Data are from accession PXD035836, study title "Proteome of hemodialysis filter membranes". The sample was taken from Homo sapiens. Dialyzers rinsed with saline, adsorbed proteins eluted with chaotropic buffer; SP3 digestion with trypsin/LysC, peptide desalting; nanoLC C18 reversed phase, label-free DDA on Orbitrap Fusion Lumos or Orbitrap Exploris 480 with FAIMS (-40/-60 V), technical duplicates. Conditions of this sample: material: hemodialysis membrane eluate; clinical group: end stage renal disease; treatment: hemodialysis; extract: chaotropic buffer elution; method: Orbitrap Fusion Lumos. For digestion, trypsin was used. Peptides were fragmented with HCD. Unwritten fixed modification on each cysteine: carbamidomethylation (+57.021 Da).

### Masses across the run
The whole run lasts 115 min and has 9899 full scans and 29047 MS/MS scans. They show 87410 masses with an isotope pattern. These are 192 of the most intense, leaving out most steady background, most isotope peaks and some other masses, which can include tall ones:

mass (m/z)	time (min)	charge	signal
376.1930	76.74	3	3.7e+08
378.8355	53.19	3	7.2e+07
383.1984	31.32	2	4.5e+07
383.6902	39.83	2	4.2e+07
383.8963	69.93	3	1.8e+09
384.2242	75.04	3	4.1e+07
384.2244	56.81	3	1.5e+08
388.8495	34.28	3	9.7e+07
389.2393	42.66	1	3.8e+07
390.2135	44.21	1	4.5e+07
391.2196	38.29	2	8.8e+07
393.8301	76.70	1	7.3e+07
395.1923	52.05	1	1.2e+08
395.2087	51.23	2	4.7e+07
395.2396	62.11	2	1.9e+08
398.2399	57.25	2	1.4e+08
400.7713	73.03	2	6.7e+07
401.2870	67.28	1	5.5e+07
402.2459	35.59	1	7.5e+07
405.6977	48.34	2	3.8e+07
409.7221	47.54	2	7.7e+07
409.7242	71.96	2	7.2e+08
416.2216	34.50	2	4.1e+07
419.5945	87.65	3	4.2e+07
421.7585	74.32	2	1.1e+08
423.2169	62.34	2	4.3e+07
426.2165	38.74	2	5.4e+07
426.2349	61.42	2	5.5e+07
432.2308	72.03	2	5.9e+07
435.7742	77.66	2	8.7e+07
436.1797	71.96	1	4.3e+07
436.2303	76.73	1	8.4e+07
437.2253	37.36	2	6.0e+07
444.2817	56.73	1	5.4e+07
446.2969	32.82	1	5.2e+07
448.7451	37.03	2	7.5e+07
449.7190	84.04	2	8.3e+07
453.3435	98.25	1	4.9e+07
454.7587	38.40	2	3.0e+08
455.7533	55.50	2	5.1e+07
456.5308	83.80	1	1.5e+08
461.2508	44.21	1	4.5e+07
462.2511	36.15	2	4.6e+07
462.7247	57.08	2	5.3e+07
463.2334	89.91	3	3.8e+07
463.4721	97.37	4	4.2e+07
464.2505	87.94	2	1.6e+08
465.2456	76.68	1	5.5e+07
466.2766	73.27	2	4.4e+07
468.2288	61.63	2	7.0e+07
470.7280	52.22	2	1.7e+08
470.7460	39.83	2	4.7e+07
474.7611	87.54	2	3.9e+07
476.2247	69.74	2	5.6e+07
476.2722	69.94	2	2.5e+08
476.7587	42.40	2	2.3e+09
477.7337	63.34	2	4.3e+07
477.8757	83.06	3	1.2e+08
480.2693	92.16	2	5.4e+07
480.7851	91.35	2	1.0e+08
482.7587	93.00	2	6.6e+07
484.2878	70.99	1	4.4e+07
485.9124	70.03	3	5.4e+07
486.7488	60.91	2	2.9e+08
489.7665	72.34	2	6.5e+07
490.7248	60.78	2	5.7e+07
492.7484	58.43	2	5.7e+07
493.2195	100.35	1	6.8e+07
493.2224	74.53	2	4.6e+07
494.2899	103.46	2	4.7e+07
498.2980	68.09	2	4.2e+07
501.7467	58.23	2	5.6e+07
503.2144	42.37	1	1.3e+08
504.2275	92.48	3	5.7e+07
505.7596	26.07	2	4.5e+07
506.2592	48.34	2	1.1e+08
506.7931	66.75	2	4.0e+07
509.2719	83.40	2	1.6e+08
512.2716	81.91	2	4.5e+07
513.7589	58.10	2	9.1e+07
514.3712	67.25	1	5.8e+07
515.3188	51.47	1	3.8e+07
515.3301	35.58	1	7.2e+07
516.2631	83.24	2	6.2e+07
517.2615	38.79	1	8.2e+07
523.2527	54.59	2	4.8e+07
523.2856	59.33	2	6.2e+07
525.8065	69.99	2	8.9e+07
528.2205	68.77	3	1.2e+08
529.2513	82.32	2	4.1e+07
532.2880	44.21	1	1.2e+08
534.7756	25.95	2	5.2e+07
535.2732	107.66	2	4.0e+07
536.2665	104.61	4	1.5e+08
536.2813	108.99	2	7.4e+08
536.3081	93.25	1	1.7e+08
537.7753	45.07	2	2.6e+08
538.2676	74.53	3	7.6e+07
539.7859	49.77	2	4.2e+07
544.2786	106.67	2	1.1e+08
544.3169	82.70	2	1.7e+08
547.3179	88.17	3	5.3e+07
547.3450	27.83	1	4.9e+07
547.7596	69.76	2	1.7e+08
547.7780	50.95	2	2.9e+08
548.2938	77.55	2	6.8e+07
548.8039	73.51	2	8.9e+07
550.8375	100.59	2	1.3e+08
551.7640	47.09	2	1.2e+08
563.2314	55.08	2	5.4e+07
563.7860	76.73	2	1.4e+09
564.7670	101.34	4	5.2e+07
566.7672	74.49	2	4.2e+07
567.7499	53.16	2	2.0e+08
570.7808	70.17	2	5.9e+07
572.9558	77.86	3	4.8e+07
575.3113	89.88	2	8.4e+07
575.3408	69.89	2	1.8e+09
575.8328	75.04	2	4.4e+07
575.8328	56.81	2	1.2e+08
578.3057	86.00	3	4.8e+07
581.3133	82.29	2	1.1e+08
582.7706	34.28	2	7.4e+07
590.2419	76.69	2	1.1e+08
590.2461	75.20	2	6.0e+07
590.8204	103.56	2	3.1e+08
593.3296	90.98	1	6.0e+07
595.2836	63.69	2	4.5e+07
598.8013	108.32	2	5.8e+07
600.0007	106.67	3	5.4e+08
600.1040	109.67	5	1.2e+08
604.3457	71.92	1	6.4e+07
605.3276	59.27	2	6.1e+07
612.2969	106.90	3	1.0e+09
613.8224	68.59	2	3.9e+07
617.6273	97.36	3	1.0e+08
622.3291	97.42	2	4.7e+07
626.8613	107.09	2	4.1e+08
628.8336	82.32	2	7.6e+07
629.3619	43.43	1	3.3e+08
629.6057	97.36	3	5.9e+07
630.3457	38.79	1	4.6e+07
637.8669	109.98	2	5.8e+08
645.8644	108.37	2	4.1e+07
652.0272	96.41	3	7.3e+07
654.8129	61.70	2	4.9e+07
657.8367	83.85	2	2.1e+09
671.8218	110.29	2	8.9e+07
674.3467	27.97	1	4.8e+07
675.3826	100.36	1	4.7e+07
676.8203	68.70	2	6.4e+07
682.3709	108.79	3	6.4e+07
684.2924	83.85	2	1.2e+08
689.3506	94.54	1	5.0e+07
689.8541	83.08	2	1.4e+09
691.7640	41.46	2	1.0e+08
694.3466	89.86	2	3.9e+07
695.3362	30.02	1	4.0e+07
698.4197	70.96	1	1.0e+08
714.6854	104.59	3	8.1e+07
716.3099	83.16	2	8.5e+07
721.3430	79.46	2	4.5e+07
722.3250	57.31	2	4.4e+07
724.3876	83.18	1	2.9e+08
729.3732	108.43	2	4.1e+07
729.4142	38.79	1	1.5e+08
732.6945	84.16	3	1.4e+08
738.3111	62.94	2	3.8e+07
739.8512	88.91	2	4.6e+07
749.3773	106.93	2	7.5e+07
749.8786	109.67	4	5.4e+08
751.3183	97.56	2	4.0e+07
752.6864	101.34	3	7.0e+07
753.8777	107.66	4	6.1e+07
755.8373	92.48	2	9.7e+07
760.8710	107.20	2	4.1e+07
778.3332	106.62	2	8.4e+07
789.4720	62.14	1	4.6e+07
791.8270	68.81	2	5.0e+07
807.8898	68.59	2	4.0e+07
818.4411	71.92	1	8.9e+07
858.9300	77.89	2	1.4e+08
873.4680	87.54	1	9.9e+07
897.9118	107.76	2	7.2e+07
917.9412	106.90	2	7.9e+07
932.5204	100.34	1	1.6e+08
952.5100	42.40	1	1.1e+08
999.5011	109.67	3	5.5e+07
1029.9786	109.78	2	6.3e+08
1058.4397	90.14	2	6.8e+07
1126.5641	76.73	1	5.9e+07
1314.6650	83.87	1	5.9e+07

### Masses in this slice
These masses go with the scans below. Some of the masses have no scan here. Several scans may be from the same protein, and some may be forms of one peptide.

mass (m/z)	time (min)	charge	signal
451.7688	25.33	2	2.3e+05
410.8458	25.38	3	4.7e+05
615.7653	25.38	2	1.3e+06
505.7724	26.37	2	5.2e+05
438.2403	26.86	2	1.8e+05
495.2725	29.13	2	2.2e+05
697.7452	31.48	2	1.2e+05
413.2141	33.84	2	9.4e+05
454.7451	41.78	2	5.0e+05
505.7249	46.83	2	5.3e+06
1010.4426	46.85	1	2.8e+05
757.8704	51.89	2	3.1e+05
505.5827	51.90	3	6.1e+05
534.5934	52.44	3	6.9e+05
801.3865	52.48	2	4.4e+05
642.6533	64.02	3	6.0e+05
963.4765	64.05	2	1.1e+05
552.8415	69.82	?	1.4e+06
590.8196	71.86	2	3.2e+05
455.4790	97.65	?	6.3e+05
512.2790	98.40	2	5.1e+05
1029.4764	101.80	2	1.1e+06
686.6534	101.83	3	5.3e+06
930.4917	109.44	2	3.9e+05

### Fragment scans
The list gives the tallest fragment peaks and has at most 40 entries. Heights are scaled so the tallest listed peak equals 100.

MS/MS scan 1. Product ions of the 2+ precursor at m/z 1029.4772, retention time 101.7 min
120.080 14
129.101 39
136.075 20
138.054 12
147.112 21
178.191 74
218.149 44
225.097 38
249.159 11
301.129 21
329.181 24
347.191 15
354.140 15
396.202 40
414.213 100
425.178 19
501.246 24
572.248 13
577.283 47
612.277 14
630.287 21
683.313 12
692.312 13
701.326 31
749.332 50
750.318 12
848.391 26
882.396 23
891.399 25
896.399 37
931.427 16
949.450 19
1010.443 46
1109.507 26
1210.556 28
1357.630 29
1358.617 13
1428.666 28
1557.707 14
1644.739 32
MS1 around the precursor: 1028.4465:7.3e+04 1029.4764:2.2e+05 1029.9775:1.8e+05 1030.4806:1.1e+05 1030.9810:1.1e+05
Peak assignments: 414.213 -> b(3); 749.332 -> y(7); 577.283 -> y(5); 1010.443 -> y(9); 218.149 -> y(2); 396.202 -> b(3)-18; 129.101 -> y(1)-18; 225.097 -> int(HS); 896.399 -> y(8); 1644.739 -> y(15); 701.326 -> b(6); 1357.630 -> y(12); 1210.556 -> y(11); 1428.666 -> y(13); 1109.507 -> y(10); 848.391 -> b(7); 891.399 -> y(16)(2+); 329.181 -> y(3)-18; 501.246 -> b(4); 882.396 -> y(16)-18(2+); 301.129 -> int(YH); 630.287 -> b(5); 147.112 -> y(1); 136.075 -> Y immonium; 949.450 -> b(8); 425.178 -> int(HSEA); 931.427 -> b(8)-18; 347.191 -> y(3); 354.140 -> int(HSE); 1557.707 -> y(14); 612.277 -> b(5)-18; 120.080 -> F immonium; 692.312 -> y(6); 683.313 -> b(6)-18; 249.159 -> a(2)
Peptide matches:
1. LYHSEAFTVNFGDTEEAK (prob. 99%)

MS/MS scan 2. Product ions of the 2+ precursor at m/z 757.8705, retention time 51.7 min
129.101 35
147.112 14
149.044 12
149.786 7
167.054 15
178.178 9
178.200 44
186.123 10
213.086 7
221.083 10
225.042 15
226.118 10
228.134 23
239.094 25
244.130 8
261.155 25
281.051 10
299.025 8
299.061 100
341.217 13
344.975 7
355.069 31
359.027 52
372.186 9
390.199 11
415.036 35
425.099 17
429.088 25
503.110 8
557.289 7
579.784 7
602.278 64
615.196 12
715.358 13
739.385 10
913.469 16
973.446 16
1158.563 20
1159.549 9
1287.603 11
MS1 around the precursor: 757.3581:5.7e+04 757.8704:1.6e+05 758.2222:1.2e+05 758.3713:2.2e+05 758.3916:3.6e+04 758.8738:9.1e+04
Peak assignments: 602.278 -> y(5); 129.101 -> y(1)-18; 261.155 -> y(2); 228.134 -> b(3); 1158.563 -> y(10); 913.469 -> b(9); 973.446 -> y(8); 147.112 -> y(1); 715.358 -> y(6); 1287.603 -> y(11); 390.199 -> y(3); 372.186 -> y(3)-18; 244.130 -> y(2)-17; 579.784 -> y(10)(2+)
Peptide matches:
1. GAVEGKEELPDENK (prob. 99%)

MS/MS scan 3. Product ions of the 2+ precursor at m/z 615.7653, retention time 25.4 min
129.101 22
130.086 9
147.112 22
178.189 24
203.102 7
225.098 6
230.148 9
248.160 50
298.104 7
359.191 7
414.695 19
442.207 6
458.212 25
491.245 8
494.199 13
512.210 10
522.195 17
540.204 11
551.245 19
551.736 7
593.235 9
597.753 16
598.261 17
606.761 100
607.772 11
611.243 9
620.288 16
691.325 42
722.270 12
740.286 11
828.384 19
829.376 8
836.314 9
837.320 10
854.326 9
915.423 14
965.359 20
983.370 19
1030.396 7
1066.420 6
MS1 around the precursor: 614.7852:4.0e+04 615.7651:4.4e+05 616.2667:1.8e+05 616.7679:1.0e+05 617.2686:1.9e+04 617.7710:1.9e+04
Peak assignments: 606.761 -> prec-18(2+); 248.160 -> y(2); 691.325 -> y(6); 458.212 -> y(8)(2+); 129.101 -> y(1)-18; 147.112 -> y(1); 965.359 -> b(9)-18; 551.245 -> y(10)(2+); 828.384 -> y(7); 414.695 -> y(7)(2+); 983.370 -> b(9); 522.195 -> b(5)-18; 620.288 -> y(5); 915.423 -> y(8); 722.270 -> b(7)-18; 540.204 -> b(5); 740.286 -> b(7); 512.210 -> a(5); 837.320 -> b(8)-18+i; 836.314 -> b(8)-18; 130.086 -> y(1)-17; 593.235 -> b(6)-18; 230.148 -> y(2)-18; 854.326 -> b(8); 611.243 -> b(6); 491.245 -> y(4); 359.191 -> y(3)-18; 298.104 -> b(3)-18; 225.098 -> int(SH)
Peptide matches:
1. EGESHAENETK (prob. 99%)

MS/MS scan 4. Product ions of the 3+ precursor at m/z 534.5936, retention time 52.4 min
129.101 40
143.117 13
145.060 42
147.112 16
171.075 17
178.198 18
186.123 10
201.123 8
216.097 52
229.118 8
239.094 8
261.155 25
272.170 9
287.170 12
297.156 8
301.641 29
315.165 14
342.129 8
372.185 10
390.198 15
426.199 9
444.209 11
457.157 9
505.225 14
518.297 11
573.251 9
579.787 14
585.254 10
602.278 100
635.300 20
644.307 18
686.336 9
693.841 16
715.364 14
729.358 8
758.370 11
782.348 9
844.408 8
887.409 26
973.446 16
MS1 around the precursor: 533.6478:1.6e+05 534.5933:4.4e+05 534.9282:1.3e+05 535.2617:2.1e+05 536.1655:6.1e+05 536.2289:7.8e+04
Against scan 2, this peptide measures about 87.03 Da heavier. The peaks in common include that scan's y(1), y(2), y(3), y(5), y(6), y(8) and y(10)(2+). Moved by the same mass: scan 2's b(3) to 315.165 (b(4) here).
Peak assignments: 602.278 -> y(5); 216.097 -> b(3); 145.060 -> b(2); 129.101 -> y(1)-18; 301.641 -> y(5)(2+); 887.409 -> b(9); 261.155 -> y(2); 635.300 -> y(11)-18(2+); 644.307 -> y(11)(2+); 147.112 -> y(1); 973.446 -> y(8); 693.841 -> y(12)(2+); 390.198 -> y(3); 715.364 -> y(6); 505.225 -> y(4); 315.165 -> b(4); 579.787 -> y(10)(2+); 287.170 -> a(4); 444.209 -> b(5); 758.370 -> b(8); 372.185 -> y(3)-18; 585.254 -> y(5)-17; 186.123 -> int(GK); 426.199 -> b(5)-18; 729.358 -> y(13)(2+); 297.156 -> b(4)-18; 342.129 -> int(PDE); 844.408 -> y(7); 201.123 -> int(VE-28); 229.118 -> int(VE)
Peptide matches:
1. SGAVEGKEELPDENK (prob. 99%)

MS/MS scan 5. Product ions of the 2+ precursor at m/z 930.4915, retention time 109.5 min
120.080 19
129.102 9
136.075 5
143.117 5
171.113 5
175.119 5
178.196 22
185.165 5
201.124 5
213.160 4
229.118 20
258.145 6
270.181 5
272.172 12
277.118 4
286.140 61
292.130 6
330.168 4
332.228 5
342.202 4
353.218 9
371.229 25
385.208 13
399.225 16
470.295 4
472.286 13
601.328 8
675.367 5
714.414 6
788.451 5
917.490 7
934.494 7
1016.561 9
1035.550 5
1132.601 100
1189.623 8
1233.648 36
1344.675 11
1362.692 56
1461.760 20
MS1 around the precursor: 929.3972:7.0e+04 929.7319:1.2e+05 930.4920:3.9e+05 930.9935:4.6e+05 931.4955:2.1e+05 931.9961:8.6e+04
Peak assignments: 1132.601 -> y(10); 286.140 -> b(3); 1362.692 -> y(12); 1233.648 -> y(11); 371.229 -> a(4); 1461.760 -> y(13); 229.118 -> b(2); 399.225 -> b(4); 472.286 -> y(4); 385.208 -> int(DGLV); 272.172 -> y(2); 1344.675 -> y(12)-18; 601.328 -> y(5); 934.494 -> y(8); 258.145 -> a(3); 714.414 -> y(6); 143.117 -> int(GL-28); 270.181 -> int(GLV); 1035.550 -> y(9); 171.113 -> int(GL); 175.119 -> y(1); 185.165 -> int(LV-28); 136.075 -> Y immonium; 201.124 -> a(2); 342.202 -> int(LVE); 330.168 -> int(VET); 213.160 -> int(LV)
Peptide matches:
1. LDGLVETPTGYIESLPR (prob. 99%)

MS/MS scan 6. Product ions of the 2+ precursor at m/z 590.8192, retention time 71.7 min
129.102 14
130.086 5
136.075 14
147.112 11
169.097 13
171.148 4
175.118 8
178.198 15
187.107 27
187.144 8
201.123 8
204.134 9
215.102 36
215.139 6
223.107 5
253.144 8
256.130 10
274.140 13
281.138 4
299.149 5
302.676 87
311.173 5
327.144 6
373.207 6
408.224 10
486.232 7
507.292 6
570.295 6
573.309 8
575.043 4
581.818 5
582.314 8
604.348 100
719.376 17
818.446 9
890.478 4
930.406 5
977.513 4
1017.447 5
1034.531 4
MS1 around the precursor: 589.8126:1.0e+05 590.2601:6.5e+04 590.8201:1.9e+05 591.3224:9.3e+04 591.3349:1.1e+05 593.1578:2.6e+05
Peak assignments: 187.107 -> y(2)-17; 129.102 -> y(1)-18; 274.140 -> y(3)-17; 147.112 -> y(1); 408.224 -> b(7)-18(2+); 204.134 -> y(2); 582.314 -> prec-17(2+); 130.086 -> y(1)-17; 581.818 -> prec-18(2+); 890.478 -> b(8); 977.513 -> b(9); 1034.531 -> b(10)
Peptide matches:
1. RFLLSESGSGK (prob. 65%)
2. none of these (prob. 35%)

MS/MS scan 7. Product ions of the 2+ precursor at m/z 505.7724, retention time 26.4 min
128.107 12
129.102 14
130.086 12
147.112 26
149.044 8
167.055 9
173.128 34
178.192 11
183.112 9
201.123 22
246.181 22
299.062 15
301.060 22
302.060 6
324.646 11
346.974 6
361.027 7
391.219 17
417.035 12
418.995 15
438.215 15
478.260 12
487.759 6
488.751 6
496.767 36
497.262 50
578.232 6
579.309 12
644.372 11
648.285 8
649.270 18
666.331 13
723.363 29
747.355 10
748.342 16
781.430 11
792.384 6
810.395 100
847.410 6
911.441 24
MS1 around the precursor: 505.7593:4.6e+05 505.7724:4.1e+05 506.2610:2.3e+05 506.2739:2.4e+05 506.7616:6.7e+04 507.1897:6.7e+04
Peak assignments: 497.262 -> prec-17(2+); 496.767 -> prec-18(2+); 147.112 -> y(1); 246.181 -> y(2); 649.270 -> b(6)-17; 391.219 -> y(7)(2+); 748.342 -> b(7)-17; 129.102 -> y(1)-18; 130.086 -> y(1)-17; 324.646 -> b(6)-18(2+); 781.430 -> y(7); 644.372 -> y(6); 747.355 -> b(7)-18; 648.285 -> b(6)-18; 847.410 -> b(8)-17; 578.232 -> b(5)-17
Peptide matches:
1. QTHNNAVVK (prob. 99%)
Looks chimeric with: VTSGSTTTTR (2+), giving 201.123 -> b(2); 478.260 -> y(4); 579.309 -> y(5); 723.363 -> y(7); 810.395 -> y(8); 911.441 -> y(9)

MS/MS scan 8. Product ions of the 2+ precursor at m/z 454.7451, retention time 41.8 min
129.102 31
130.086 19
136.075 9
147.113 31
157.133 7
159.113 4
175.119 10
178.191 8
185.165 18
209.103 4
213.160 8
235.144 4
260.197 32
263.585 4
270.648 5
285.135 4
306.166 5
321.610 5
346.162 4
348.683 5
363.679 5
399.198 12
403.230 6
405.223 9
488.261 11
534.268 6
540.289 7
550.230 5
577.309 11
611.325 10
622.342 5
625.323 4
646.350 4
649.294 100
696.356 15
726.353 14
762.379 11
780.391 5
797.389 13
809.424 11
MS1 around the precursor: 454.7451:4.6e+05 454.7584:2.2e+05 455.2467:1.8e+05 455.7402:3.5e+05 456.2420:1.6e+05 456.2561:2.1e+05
Peak assignments: 649.294 -> b(5); 260.197 -> y(2); 129.102 -> y(1)-18; 147.113 -> y(1); 130.086 -> y(1)-17; 762.379 -> b(6); 136.075 -> Y immonium; 534.268 -> b(4); 235.144 -> a(2); 646.350 -> y(5)
Peptide matches:
1. VYRDDLK (prob. 99%)

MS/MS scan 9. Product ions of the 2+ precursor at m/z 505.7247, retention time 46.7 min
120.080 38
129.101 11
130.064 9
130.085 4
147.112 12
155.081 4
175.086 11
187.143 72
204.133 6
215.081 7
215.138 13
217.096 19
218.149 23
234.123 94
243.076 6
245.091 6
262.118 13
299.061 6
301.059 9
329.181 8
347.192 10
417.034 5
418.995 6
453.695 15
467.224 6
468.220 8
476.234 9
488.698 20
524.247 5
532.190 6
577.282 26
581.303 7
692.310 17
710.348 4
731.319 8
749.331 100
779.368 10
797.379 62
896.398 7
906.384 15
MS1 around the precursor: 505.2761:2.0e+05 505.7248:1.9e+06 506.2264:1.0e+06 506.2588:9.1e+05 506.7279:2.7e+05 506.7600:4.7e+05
Compared with scan 1, the neutral mass is about 1047.50 Da lighter. Recurring here: scan 1's y(1), y(2), y(3), y(5), y(6), y(7) and y(8).
Peak assignments: 749.331 -> y(7); 234.123 -> a(2); 120.080 -> F immonium; 577.282 -> y(5); 218.149 -> y(2); 692.310 -> y(6); 262.118 -> b(2); 147.112 -> y(1); 129.101 -> y(1)-18; 347.192 -> y(3); 476.234 -> y(4); 329.181 -> y(3)-18; 731.319 -> y(7)-18; 896.398 -> y(8); 245.091 -> b(2)-17; 130.085 -> y(1)-17
Peptide matches:
1. NFGDTEEAK (prob. 99%)

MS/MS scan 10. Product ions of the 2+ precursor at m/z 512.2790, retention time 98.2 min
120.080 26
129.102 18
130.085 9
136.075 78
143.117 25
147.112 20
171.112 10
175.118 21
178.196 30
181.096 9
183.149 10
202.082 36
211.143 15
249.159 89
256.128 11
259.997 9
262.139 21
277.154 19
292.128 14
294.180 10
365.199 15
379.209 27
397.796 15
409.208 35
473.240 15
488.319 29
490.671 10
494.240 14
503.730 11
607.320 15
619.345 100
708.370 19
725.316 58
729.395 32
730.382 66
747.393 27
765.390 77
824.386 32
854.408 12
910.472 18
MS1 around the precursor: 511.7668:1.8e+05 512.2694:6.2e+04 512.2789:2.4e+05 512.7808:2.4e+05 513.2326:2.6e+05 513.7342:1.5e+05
Peak assignments: 619.345 -> y(5); 249.159 -> a(2); 136.075 -> Y immonium; 730.382 -> y(6)-17; 409.208 -> y(3); 729.395 -> y(6)-18; 120.080 -> F immonium; 262.139 -> y(2); 147.112 -> y(1); 277.154 -> b(2); 910.472 -> y(7); 129.102 -> y(1)-18; 473.240 -> int(PLFD); 365.199 -> y(6)-18(2+); 211.143 -> int(PL); 292.128 -> int(YQ); 183.149 -> int(PL-28); 130.085 -> y(1)-17
Peptide matches:
1. LYQPLFDK (prob. 99%)

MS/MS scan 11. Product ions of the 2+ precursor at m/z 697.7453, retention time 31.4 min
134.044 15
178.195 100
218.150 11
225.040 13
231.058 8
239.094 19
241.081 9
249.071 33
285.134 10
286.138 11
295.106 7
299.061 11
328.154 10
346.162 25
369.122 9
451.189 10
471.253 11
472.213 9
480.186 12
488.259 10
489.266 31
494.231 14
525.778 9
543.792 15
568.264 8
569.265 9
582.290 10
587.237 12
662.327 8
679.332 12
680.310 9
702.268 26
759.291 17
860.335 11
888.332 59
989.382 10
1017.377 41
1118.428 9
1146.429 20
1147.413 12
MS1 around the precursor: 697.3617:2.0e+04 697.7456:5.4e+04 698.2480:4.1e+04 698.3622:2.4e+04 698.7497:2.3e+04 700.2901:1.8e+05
Peak assignments: 888.332 -> b(8); 1017.377 -> b(9); 249.071 -> y(2); 702.268 -> b(6); 1146.429 -> b(10); 759.291 -> b(7); 134.044 -> y(1); 587.237 -> b(5); 860.335 -> a(8); 989.382 -> a(9); 472.213 -> b(4); 1118.428 -> a(10); 231.058 -> y(2)-18
Peptide matches:
1. RDAEDDGEEEDD (prob. 99%)

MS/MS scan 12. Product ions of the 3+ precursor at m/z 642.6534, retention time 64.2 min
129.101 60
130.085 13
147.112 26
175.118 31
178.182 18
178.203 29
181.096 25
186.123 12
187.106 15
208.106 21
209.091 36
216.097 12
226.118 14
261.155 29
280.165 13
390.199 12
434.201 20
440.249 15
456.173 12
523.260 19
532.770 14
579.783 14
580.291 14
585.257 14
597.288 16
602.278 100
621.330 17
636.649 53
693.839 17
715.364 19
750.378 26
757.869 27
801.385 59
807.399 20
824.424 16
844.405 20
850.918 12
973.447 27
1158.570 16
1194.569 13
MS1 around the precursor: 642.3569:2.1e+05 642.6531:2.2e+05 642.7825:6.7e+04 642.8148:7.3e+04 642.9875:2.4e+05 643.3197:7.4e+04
Against scan 4, this peptide measures about 324.18 Da heavier. Shared peaks include scan 4's y(2), y(3), y(5), y(6), y(7), y(8), y(10)(2+) and y(12)(2+).
Peak assignments: 602.278 -> y(5); 129.101 -> y(1)-18; 801.385 -> y(15)(2+); 636.649 -> prec-18(3+); 209.091 -> b(2)-17; 261.155 -> y(2); 757.869 -> y(14)(2+); 973.447 -> y(8); 750.378 -> b(8)-18; 147.112 -> y(1); 208.106 -> b(2)-18; 807.399 -> b(9)-18; 844.405 -> y(7); 715.364 -> y(6); 621.330 -> b(7)-18; 693.839 -> y(12)(2+); 597.288 -> b(12)-18(2+); 1158.570 -> y(10); 187.106 -> int(VS); 226.118 -> b(2); 532.770 -> b(11)-18(2+); 579.783 -> y(10)(2+); 585.257 -> y(5)-17; 1194.569 -> b(12)-17; 130.085 -> y(1)-17; 850.918 -> y(16)(2+); 186.123 -> int(GK); 390.199 -> y(3); 216.097 -> int(SGA); 456.173 -> int(PDEN)
Peptide matches:
1. QPVSGAVEGKEELPDENK (prob. 99%)

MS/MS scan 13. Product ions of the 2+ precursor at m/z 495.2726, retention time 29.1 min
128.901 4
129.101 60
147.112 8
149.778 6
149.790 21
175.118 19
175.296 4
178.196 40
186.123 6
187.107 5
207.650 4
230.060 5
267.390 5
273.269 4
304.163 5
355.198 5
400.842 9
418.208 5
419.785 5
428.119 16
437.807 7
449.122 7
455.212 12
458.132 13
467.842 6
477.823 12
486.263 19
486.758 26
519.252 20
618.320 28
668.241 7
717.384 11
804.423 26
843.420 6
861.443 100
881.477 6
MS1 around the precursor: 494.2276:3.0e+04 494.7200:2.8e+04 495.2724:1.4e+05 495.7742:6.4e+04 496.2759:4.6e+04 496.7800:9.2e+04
Peak assignments: 861.443 -> y(8); 618.320 -> y(5); 486.758 -> prec-17(2+); 804.423 -> y(7); 519.252 -> y(4); 175.118 -> y(1); 486.263 -> prec-18(2+); 717.384 -> y(6); 186.123 -> b(2); 843.420 -> y(8)-18; 304.163 -> y(2); 418.208 -> y(3); 355.198 -> b(4)-17; 187.107 -> int(SV)
Peptide matches:
1. KGSVVTNER (prob. 99%)

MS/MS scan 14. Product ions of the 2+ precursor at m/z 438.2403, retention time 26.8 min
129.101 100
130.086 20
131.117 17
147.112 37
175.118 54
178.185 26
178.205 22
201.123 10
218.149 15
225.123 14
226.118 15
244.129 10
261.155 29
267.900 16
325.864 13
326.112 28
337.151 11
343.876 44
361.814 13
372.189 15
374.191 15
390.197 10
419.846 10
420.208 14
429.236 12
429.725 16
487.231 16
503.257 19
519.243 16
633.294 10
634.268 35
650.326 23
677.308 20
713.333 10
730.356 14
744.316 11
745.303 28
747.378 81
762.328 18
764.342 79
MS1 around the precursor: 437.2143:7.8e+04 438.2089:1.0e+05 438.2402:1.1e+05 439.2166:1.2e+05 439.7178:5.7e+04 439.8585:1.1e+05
Peak assignments: 129.101 -> y(1)-18; 747.378 -> y(6); 147.112 -> y(1); 261.155 -> y(2); 650.326 -> y(5); 130.086 -> y(1)-17; 503.257 -> y(4); 487.231 -> int(PFNQ); 429.725 -> prec-17(2+); 372.189 -> y(3)-17; 374.191 -> y(6)(2+); 730.356 -> y(6)-17; 429.236 -> prec-18(2+); 633.294 -> y(5)-17; 244.129 -> y(2)-17
Peptide matches:
1. KPFNQNK (prob. 99%)
Looks chimeric with: IQDEENK (2+), giving 390.197 -> y(3); 519.243 -> y(4); 634.268 -> y(5); 762.328 -> y(6)

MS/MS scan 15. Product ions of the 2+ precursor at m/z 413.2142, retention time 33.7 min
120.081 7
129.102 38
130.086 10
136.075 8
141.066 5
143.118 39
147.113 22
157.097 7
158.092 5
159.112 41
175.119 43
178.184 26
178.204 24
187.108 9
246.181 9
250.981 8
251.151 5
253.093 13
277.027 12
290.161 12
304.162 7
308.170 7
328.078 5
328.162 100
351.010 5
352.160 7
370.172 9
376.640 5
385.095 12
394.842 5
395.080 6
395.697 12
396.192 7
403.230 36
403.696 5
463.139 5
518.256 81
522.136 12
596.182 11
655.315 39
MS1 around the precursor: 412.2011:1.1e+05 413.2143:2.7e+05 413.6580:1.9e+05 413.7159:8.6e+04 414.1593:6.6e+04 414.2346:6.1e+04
Peak assignments: 328.162 -> y(5)(2+); 518.256 -> y(4); 175.119 -> y(1); 655.315 -> y(5); 143.118 -> a(2); 403.230 -> y(3); 253.093 -> int(HD); 290.161 -> b(3)-18; 304.162 -> y(2); 352.160 -> int(HDV); 308.170 -> b(3); 158.092 -> y(1)-17; 251.151 -> int(IH)
Peptide matches:
1. GIHDVER (prob. 99%)

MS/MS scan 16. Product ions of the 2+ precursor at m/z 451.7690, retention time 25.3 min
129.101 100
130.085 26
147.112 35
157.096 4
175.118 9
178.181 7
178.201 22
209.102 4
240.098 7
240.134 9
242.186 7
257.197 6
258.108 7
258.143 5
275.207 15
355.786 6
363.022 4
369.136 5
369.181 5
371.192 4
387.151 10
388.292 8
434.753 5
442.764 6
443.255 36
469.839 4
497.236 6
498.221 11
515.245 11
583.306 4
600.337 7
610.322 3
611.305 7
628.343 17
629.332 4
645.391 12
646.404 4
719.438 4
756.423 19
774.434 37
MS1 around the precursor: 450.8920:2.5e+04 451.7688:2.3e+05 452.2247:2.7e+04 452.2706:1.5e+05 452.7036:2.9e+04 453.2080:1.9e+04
Peak assignments: 129.101 -> y(1)-18; 774.434 -> y(6); 443.255 -> prec-17(2+); 147.112 -> y(1); 130.085 -> y(1)-17; 756.423 -> b(6); 275.207 -> y(2); 645.391 -> y(5); 498.221 -> b(4)-17; 515.245 -> b(4); 387.151 -> int(EQE); 240.134 -> b(2)-18; 388.292 -> y(3); 258.108 -> int(EQ); 242.186 -> int(IK); 611.305 -> b(5)-17; 240.098 -> int(EQ-18); 442.764 -> prec-18(2+); 257.197 -> y(2)-18; 497.236 -> b(4)-18; 258.143 -> b(2); 371.192 -> int(QEI); 610.322 -> b(5)-18
Peptide matches:
1. KEQEIKK (prob. 99%)

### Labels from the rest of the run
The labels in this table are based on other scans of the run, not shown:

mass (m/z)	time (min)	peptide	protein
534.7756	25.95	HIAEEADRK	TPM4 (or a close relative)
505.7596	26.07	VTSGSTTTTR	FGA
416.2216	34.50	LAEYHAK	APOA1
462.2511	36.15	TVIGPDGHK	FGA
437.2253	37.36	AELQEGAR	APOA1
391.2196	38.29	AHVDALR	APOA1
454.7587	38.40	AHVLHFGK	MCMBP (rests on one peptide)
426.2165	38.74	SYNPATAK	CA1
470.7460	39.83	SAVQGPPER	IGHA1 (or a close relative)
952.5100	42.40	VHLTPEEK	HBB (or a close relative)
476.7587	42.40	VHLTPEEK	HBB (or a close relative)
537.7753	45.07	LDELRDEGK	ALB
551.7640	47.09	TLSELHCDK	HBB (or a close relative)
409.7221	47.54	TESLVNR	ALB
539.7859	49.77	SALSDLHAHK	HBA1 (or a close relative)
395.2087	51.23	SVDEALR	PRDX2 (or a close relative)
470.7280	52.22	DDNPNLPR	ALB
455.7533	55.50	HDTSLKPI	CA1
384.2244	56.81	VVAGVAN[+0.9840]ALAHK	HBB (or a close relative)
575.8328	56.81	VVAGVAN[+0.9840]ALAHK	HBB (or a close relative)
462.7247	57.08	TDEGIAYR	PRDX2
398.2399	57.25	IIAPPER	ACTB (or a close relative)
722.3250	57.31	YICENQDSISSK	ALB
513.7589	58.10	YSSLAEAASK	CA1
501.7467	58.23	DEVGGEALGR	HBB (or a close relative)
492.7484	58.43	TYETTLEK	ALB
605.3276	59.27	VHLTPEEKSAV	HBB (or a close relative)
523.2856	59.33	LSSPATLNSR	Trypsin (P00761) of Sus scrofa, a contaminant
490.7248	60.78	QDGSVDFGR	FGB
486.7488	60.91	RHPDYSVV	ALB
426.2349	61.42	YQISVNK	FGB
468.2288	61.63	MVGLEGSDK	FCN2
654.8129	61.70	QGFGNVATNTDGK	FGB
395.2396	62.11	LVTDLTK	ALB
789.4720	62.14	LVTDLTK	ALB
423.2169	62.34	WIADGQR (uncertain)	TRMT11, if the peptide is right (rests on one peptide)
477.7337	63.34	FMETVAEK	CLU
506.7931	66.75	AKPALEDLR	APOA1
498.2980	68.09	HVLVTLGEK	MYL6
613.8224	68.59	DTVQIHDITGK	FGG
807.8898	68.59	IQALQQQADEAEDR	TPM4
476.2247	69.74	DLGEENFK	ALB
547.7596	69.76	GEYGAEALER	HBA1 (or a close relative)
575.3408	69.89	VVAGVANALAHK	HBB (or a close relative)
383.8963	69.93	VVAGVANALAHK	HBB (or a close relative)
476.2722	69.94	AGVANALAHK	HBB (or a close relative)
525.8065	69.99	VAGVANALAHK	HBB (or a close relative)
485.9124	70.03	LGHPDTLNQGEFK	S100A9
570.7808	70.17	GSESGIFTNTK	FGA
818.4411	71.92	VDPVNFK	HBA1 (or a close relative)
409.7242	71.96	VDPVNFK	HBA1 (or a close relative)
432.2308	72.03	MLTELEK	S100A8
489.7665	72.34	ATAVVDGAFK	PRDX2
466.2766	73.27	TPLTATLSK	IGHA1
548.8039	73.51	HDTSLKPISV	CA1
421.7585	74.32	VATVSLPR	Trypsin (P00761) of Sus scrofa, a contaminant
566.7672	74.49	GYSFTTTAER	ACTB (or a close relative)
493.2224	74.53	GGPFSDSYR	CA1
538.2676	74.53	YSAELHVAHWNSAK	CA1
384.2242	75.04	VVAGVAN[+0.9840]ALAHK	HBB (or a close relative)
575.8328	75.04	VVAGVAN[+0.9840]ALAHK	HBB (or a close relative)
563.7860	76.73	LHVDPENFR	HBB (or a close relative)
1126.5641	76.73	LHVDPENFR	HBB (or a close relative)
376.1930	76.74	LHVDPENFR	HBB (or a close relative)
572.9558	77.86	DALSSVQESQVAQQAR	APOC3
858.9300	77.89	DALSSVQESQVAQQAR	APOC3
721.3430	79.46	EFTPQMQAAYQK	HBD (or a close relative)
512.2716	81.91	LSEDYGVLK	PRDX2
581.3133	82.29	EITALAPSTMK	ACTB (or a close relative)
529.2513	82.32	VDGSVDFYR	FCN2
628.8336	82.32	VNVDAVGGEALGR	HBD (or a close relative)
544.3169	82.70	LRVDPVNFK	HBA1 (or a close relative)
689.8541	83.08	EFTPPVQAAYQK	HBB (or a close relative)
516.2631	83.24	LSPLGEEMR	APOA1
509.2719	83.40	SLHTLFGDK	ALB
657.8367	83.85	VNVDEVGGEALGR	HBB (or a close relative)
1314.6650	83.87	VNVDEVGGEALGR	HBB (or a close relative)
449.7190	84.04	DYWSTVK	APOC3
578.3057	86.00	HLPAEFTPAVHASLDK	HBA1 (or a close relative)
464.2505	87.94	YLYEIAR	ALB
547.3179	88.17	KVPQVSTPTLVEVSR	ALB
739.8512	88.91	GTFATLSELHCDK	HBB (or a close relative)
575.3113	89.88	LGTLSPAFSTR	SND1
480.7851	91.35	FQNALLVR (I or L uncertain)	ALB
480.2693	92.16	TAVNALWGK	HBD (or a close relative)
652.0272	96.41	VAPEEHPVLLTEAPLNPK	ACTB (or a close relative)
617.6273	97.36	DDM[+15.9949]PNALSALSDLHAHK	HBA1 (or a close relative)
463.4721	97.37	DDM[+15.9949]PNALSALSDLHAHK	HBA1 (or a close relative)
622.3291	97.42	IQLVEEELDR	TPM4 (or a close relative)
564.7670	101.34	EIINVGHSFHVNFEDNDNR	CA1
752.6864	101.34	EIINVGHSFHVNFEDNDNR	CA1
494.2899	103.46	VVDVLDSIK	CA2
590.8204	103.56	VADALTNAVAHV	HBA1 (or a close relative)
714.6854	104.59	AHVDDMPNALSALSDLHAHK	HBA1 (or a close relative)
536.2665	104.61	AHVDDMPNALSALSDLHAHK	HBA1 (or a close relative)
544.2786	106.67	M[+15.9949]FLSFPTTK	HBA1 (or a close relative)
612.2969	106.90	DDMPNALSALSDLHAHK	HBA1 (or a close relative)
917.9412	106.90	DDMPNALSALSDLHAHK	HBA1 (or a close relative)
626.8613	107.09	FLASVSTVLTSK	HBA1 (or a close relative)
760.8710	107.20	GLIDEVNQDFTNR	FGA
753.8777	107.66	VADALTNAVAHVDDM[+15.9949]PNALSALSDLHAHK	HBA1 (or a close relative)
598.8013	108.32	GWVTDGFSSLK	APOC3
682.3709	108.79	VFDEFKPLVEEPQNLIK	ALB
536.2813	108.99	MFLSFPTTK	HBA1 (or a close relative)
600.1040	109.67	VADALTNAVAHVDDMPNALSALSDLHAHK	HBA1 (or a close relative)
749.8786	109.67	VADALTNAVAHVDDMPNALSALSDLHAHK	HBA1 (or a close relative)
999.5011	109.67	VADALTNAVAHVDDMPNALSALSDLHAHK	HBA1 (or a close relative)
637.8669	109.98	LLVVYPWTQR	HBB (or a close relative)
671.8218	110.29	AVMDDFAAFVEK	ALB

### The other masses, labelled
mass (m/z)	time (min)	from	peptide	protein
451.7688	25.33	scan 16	KEQEIKK	FYB1
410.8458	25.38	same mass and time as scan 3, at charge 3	EGESHAENETK	CAVIN2
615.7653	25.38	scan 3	EGESHAENETK	CAVIN2
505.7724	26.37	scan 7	QTHNNAVVK	HK1
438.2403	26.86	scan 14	KPFNQNK	PTPRC
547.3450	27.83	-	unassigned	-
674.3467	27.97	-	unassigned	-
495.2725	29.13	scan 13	KGSVVTNER	MMRN1
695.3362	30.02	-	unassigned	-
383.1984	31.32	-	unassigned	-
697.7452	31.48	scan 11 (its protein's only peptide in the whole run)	RDAEDDGEEEDD	ANP32E (rests on one peptide)
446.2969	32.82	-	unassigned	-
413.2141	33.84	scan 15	GIHDVER	PIP4K2A
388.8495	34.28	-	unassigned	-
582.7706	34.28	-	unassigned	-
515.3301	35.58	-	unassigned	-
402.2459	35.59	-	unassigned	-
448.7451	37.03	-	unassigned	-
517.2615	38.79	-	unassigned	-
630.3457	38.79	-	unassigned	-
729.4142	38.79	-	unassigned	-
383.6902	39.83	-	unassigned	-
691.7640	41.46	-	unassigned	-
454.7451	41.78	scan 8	VYRDDLK	S100A8
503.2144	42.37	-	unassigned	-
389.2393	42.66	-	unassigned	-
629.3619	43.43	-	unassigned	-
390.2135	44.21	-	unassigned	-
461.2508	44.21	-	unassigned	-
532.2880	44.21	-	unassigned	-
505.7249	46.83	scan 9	NFGDTEEAK	SERPINA1
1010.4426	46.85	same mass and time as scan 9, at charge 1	NFGDTEEAK	SERPINA1
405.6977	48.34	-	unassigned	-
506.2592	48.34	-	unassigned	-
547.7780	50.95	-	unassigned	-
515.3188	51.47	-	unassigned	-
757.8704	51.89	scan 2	GAVEGKEELPDENK	CAVIN2
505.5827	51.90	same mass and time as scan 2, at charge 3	GAVEGKEELPDENK	CAVIN2
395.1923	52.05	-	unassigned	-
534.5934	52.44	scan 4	SGAVEGKEELPDENK	CAVIN2
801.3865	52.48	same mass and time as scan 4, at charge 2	SGAVEGKEELPDENK	CAVIN2
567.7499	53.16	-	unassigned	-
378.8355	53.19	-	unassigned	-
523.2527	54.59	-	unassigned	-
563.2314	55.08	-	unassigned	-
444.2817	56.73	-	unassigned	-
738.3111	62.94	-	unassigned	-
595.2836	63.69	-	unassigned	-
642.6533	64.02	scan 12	QPVSGAVEGKEELPDENK	CAVIN2
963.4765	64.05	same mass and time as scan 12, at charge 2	QPVSGAVEGKEELPDENK	CAVIN2
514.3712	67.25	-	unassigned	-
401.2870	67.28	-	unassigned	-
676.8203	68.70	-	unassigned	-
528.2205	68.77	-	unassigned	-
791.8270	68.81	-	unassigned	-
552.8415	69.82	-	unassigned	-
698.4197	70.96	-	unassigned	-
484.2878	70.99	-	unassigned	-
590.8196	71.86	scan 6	RFLLSESGSGK (uncertain)	HK1, if the peptide is right
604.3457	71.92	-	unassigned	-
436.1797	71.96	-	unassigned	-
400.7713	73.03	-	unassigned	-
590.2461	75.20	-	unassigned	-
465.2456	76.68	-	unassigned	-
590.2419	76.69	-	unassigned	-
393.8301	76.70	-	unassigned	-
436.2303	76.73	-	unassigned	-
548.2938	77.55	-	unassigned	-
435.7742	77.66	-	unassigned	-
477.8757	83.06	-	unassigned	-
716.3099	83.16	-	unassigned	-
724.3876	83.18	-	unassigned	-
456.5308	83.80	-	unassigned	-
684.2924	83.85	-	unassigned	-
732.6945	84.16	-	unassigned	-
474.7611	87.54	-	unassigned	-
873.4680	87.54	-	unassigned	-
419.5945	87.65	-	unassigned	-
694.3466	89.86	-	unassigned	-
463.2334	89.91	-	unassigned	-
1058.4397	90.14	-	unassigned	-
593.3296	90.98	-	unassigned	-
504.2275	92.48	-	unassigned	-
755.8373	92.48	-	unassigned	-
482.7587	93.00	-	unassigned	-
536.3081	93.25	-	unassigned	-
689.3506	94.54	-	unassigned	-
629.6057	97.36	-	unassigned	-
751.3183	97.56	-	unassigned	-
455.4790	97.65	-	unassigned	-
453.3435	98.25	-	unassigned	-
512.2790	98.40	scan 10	LYQPLFDK	NAP1L1 (or a close relative)
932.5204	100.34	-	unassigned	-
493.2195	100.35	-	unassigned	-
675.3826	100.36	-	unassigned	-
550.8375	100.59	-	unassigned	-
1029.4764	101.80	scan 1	LYHSEAFTVNFGDTEEAK	SERPINA1
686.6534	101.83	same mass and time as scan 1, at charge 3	LYHSEAFTVNFGDTEEAK	SERPINA1
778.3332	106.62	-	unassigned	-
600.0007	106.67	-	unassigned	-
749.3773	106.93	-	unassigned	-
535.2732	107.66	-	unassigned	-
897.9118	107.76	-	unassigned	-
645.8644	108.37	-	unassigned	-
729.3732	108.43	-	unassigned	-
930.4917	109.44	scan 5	LDGLVETPTGYIESLPR	NAP1L1
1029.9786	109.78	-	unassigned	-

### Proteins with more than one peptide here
- Scans 1 and 9: 2 peptides of Alpha-1-antitrypsin (SERPINA1, P01009). These scans cover residues 161-178 of its 418 residues.
- Scans 2, 3, 4 and 12: 4 peptides of Caveolae-associated protein 2 (CAVIN2, O95810). These scans cover residues 174-191 and 304-314 of its 425 residues.
- Scans 5 and 10: 2 peptides of Nucleosome assembly protein 1-like 1 (NAP1L1, P55209). These scans cover residues 56-72 and 109-116 of its 391 residues. 1 of the peptides could also come from a close relative.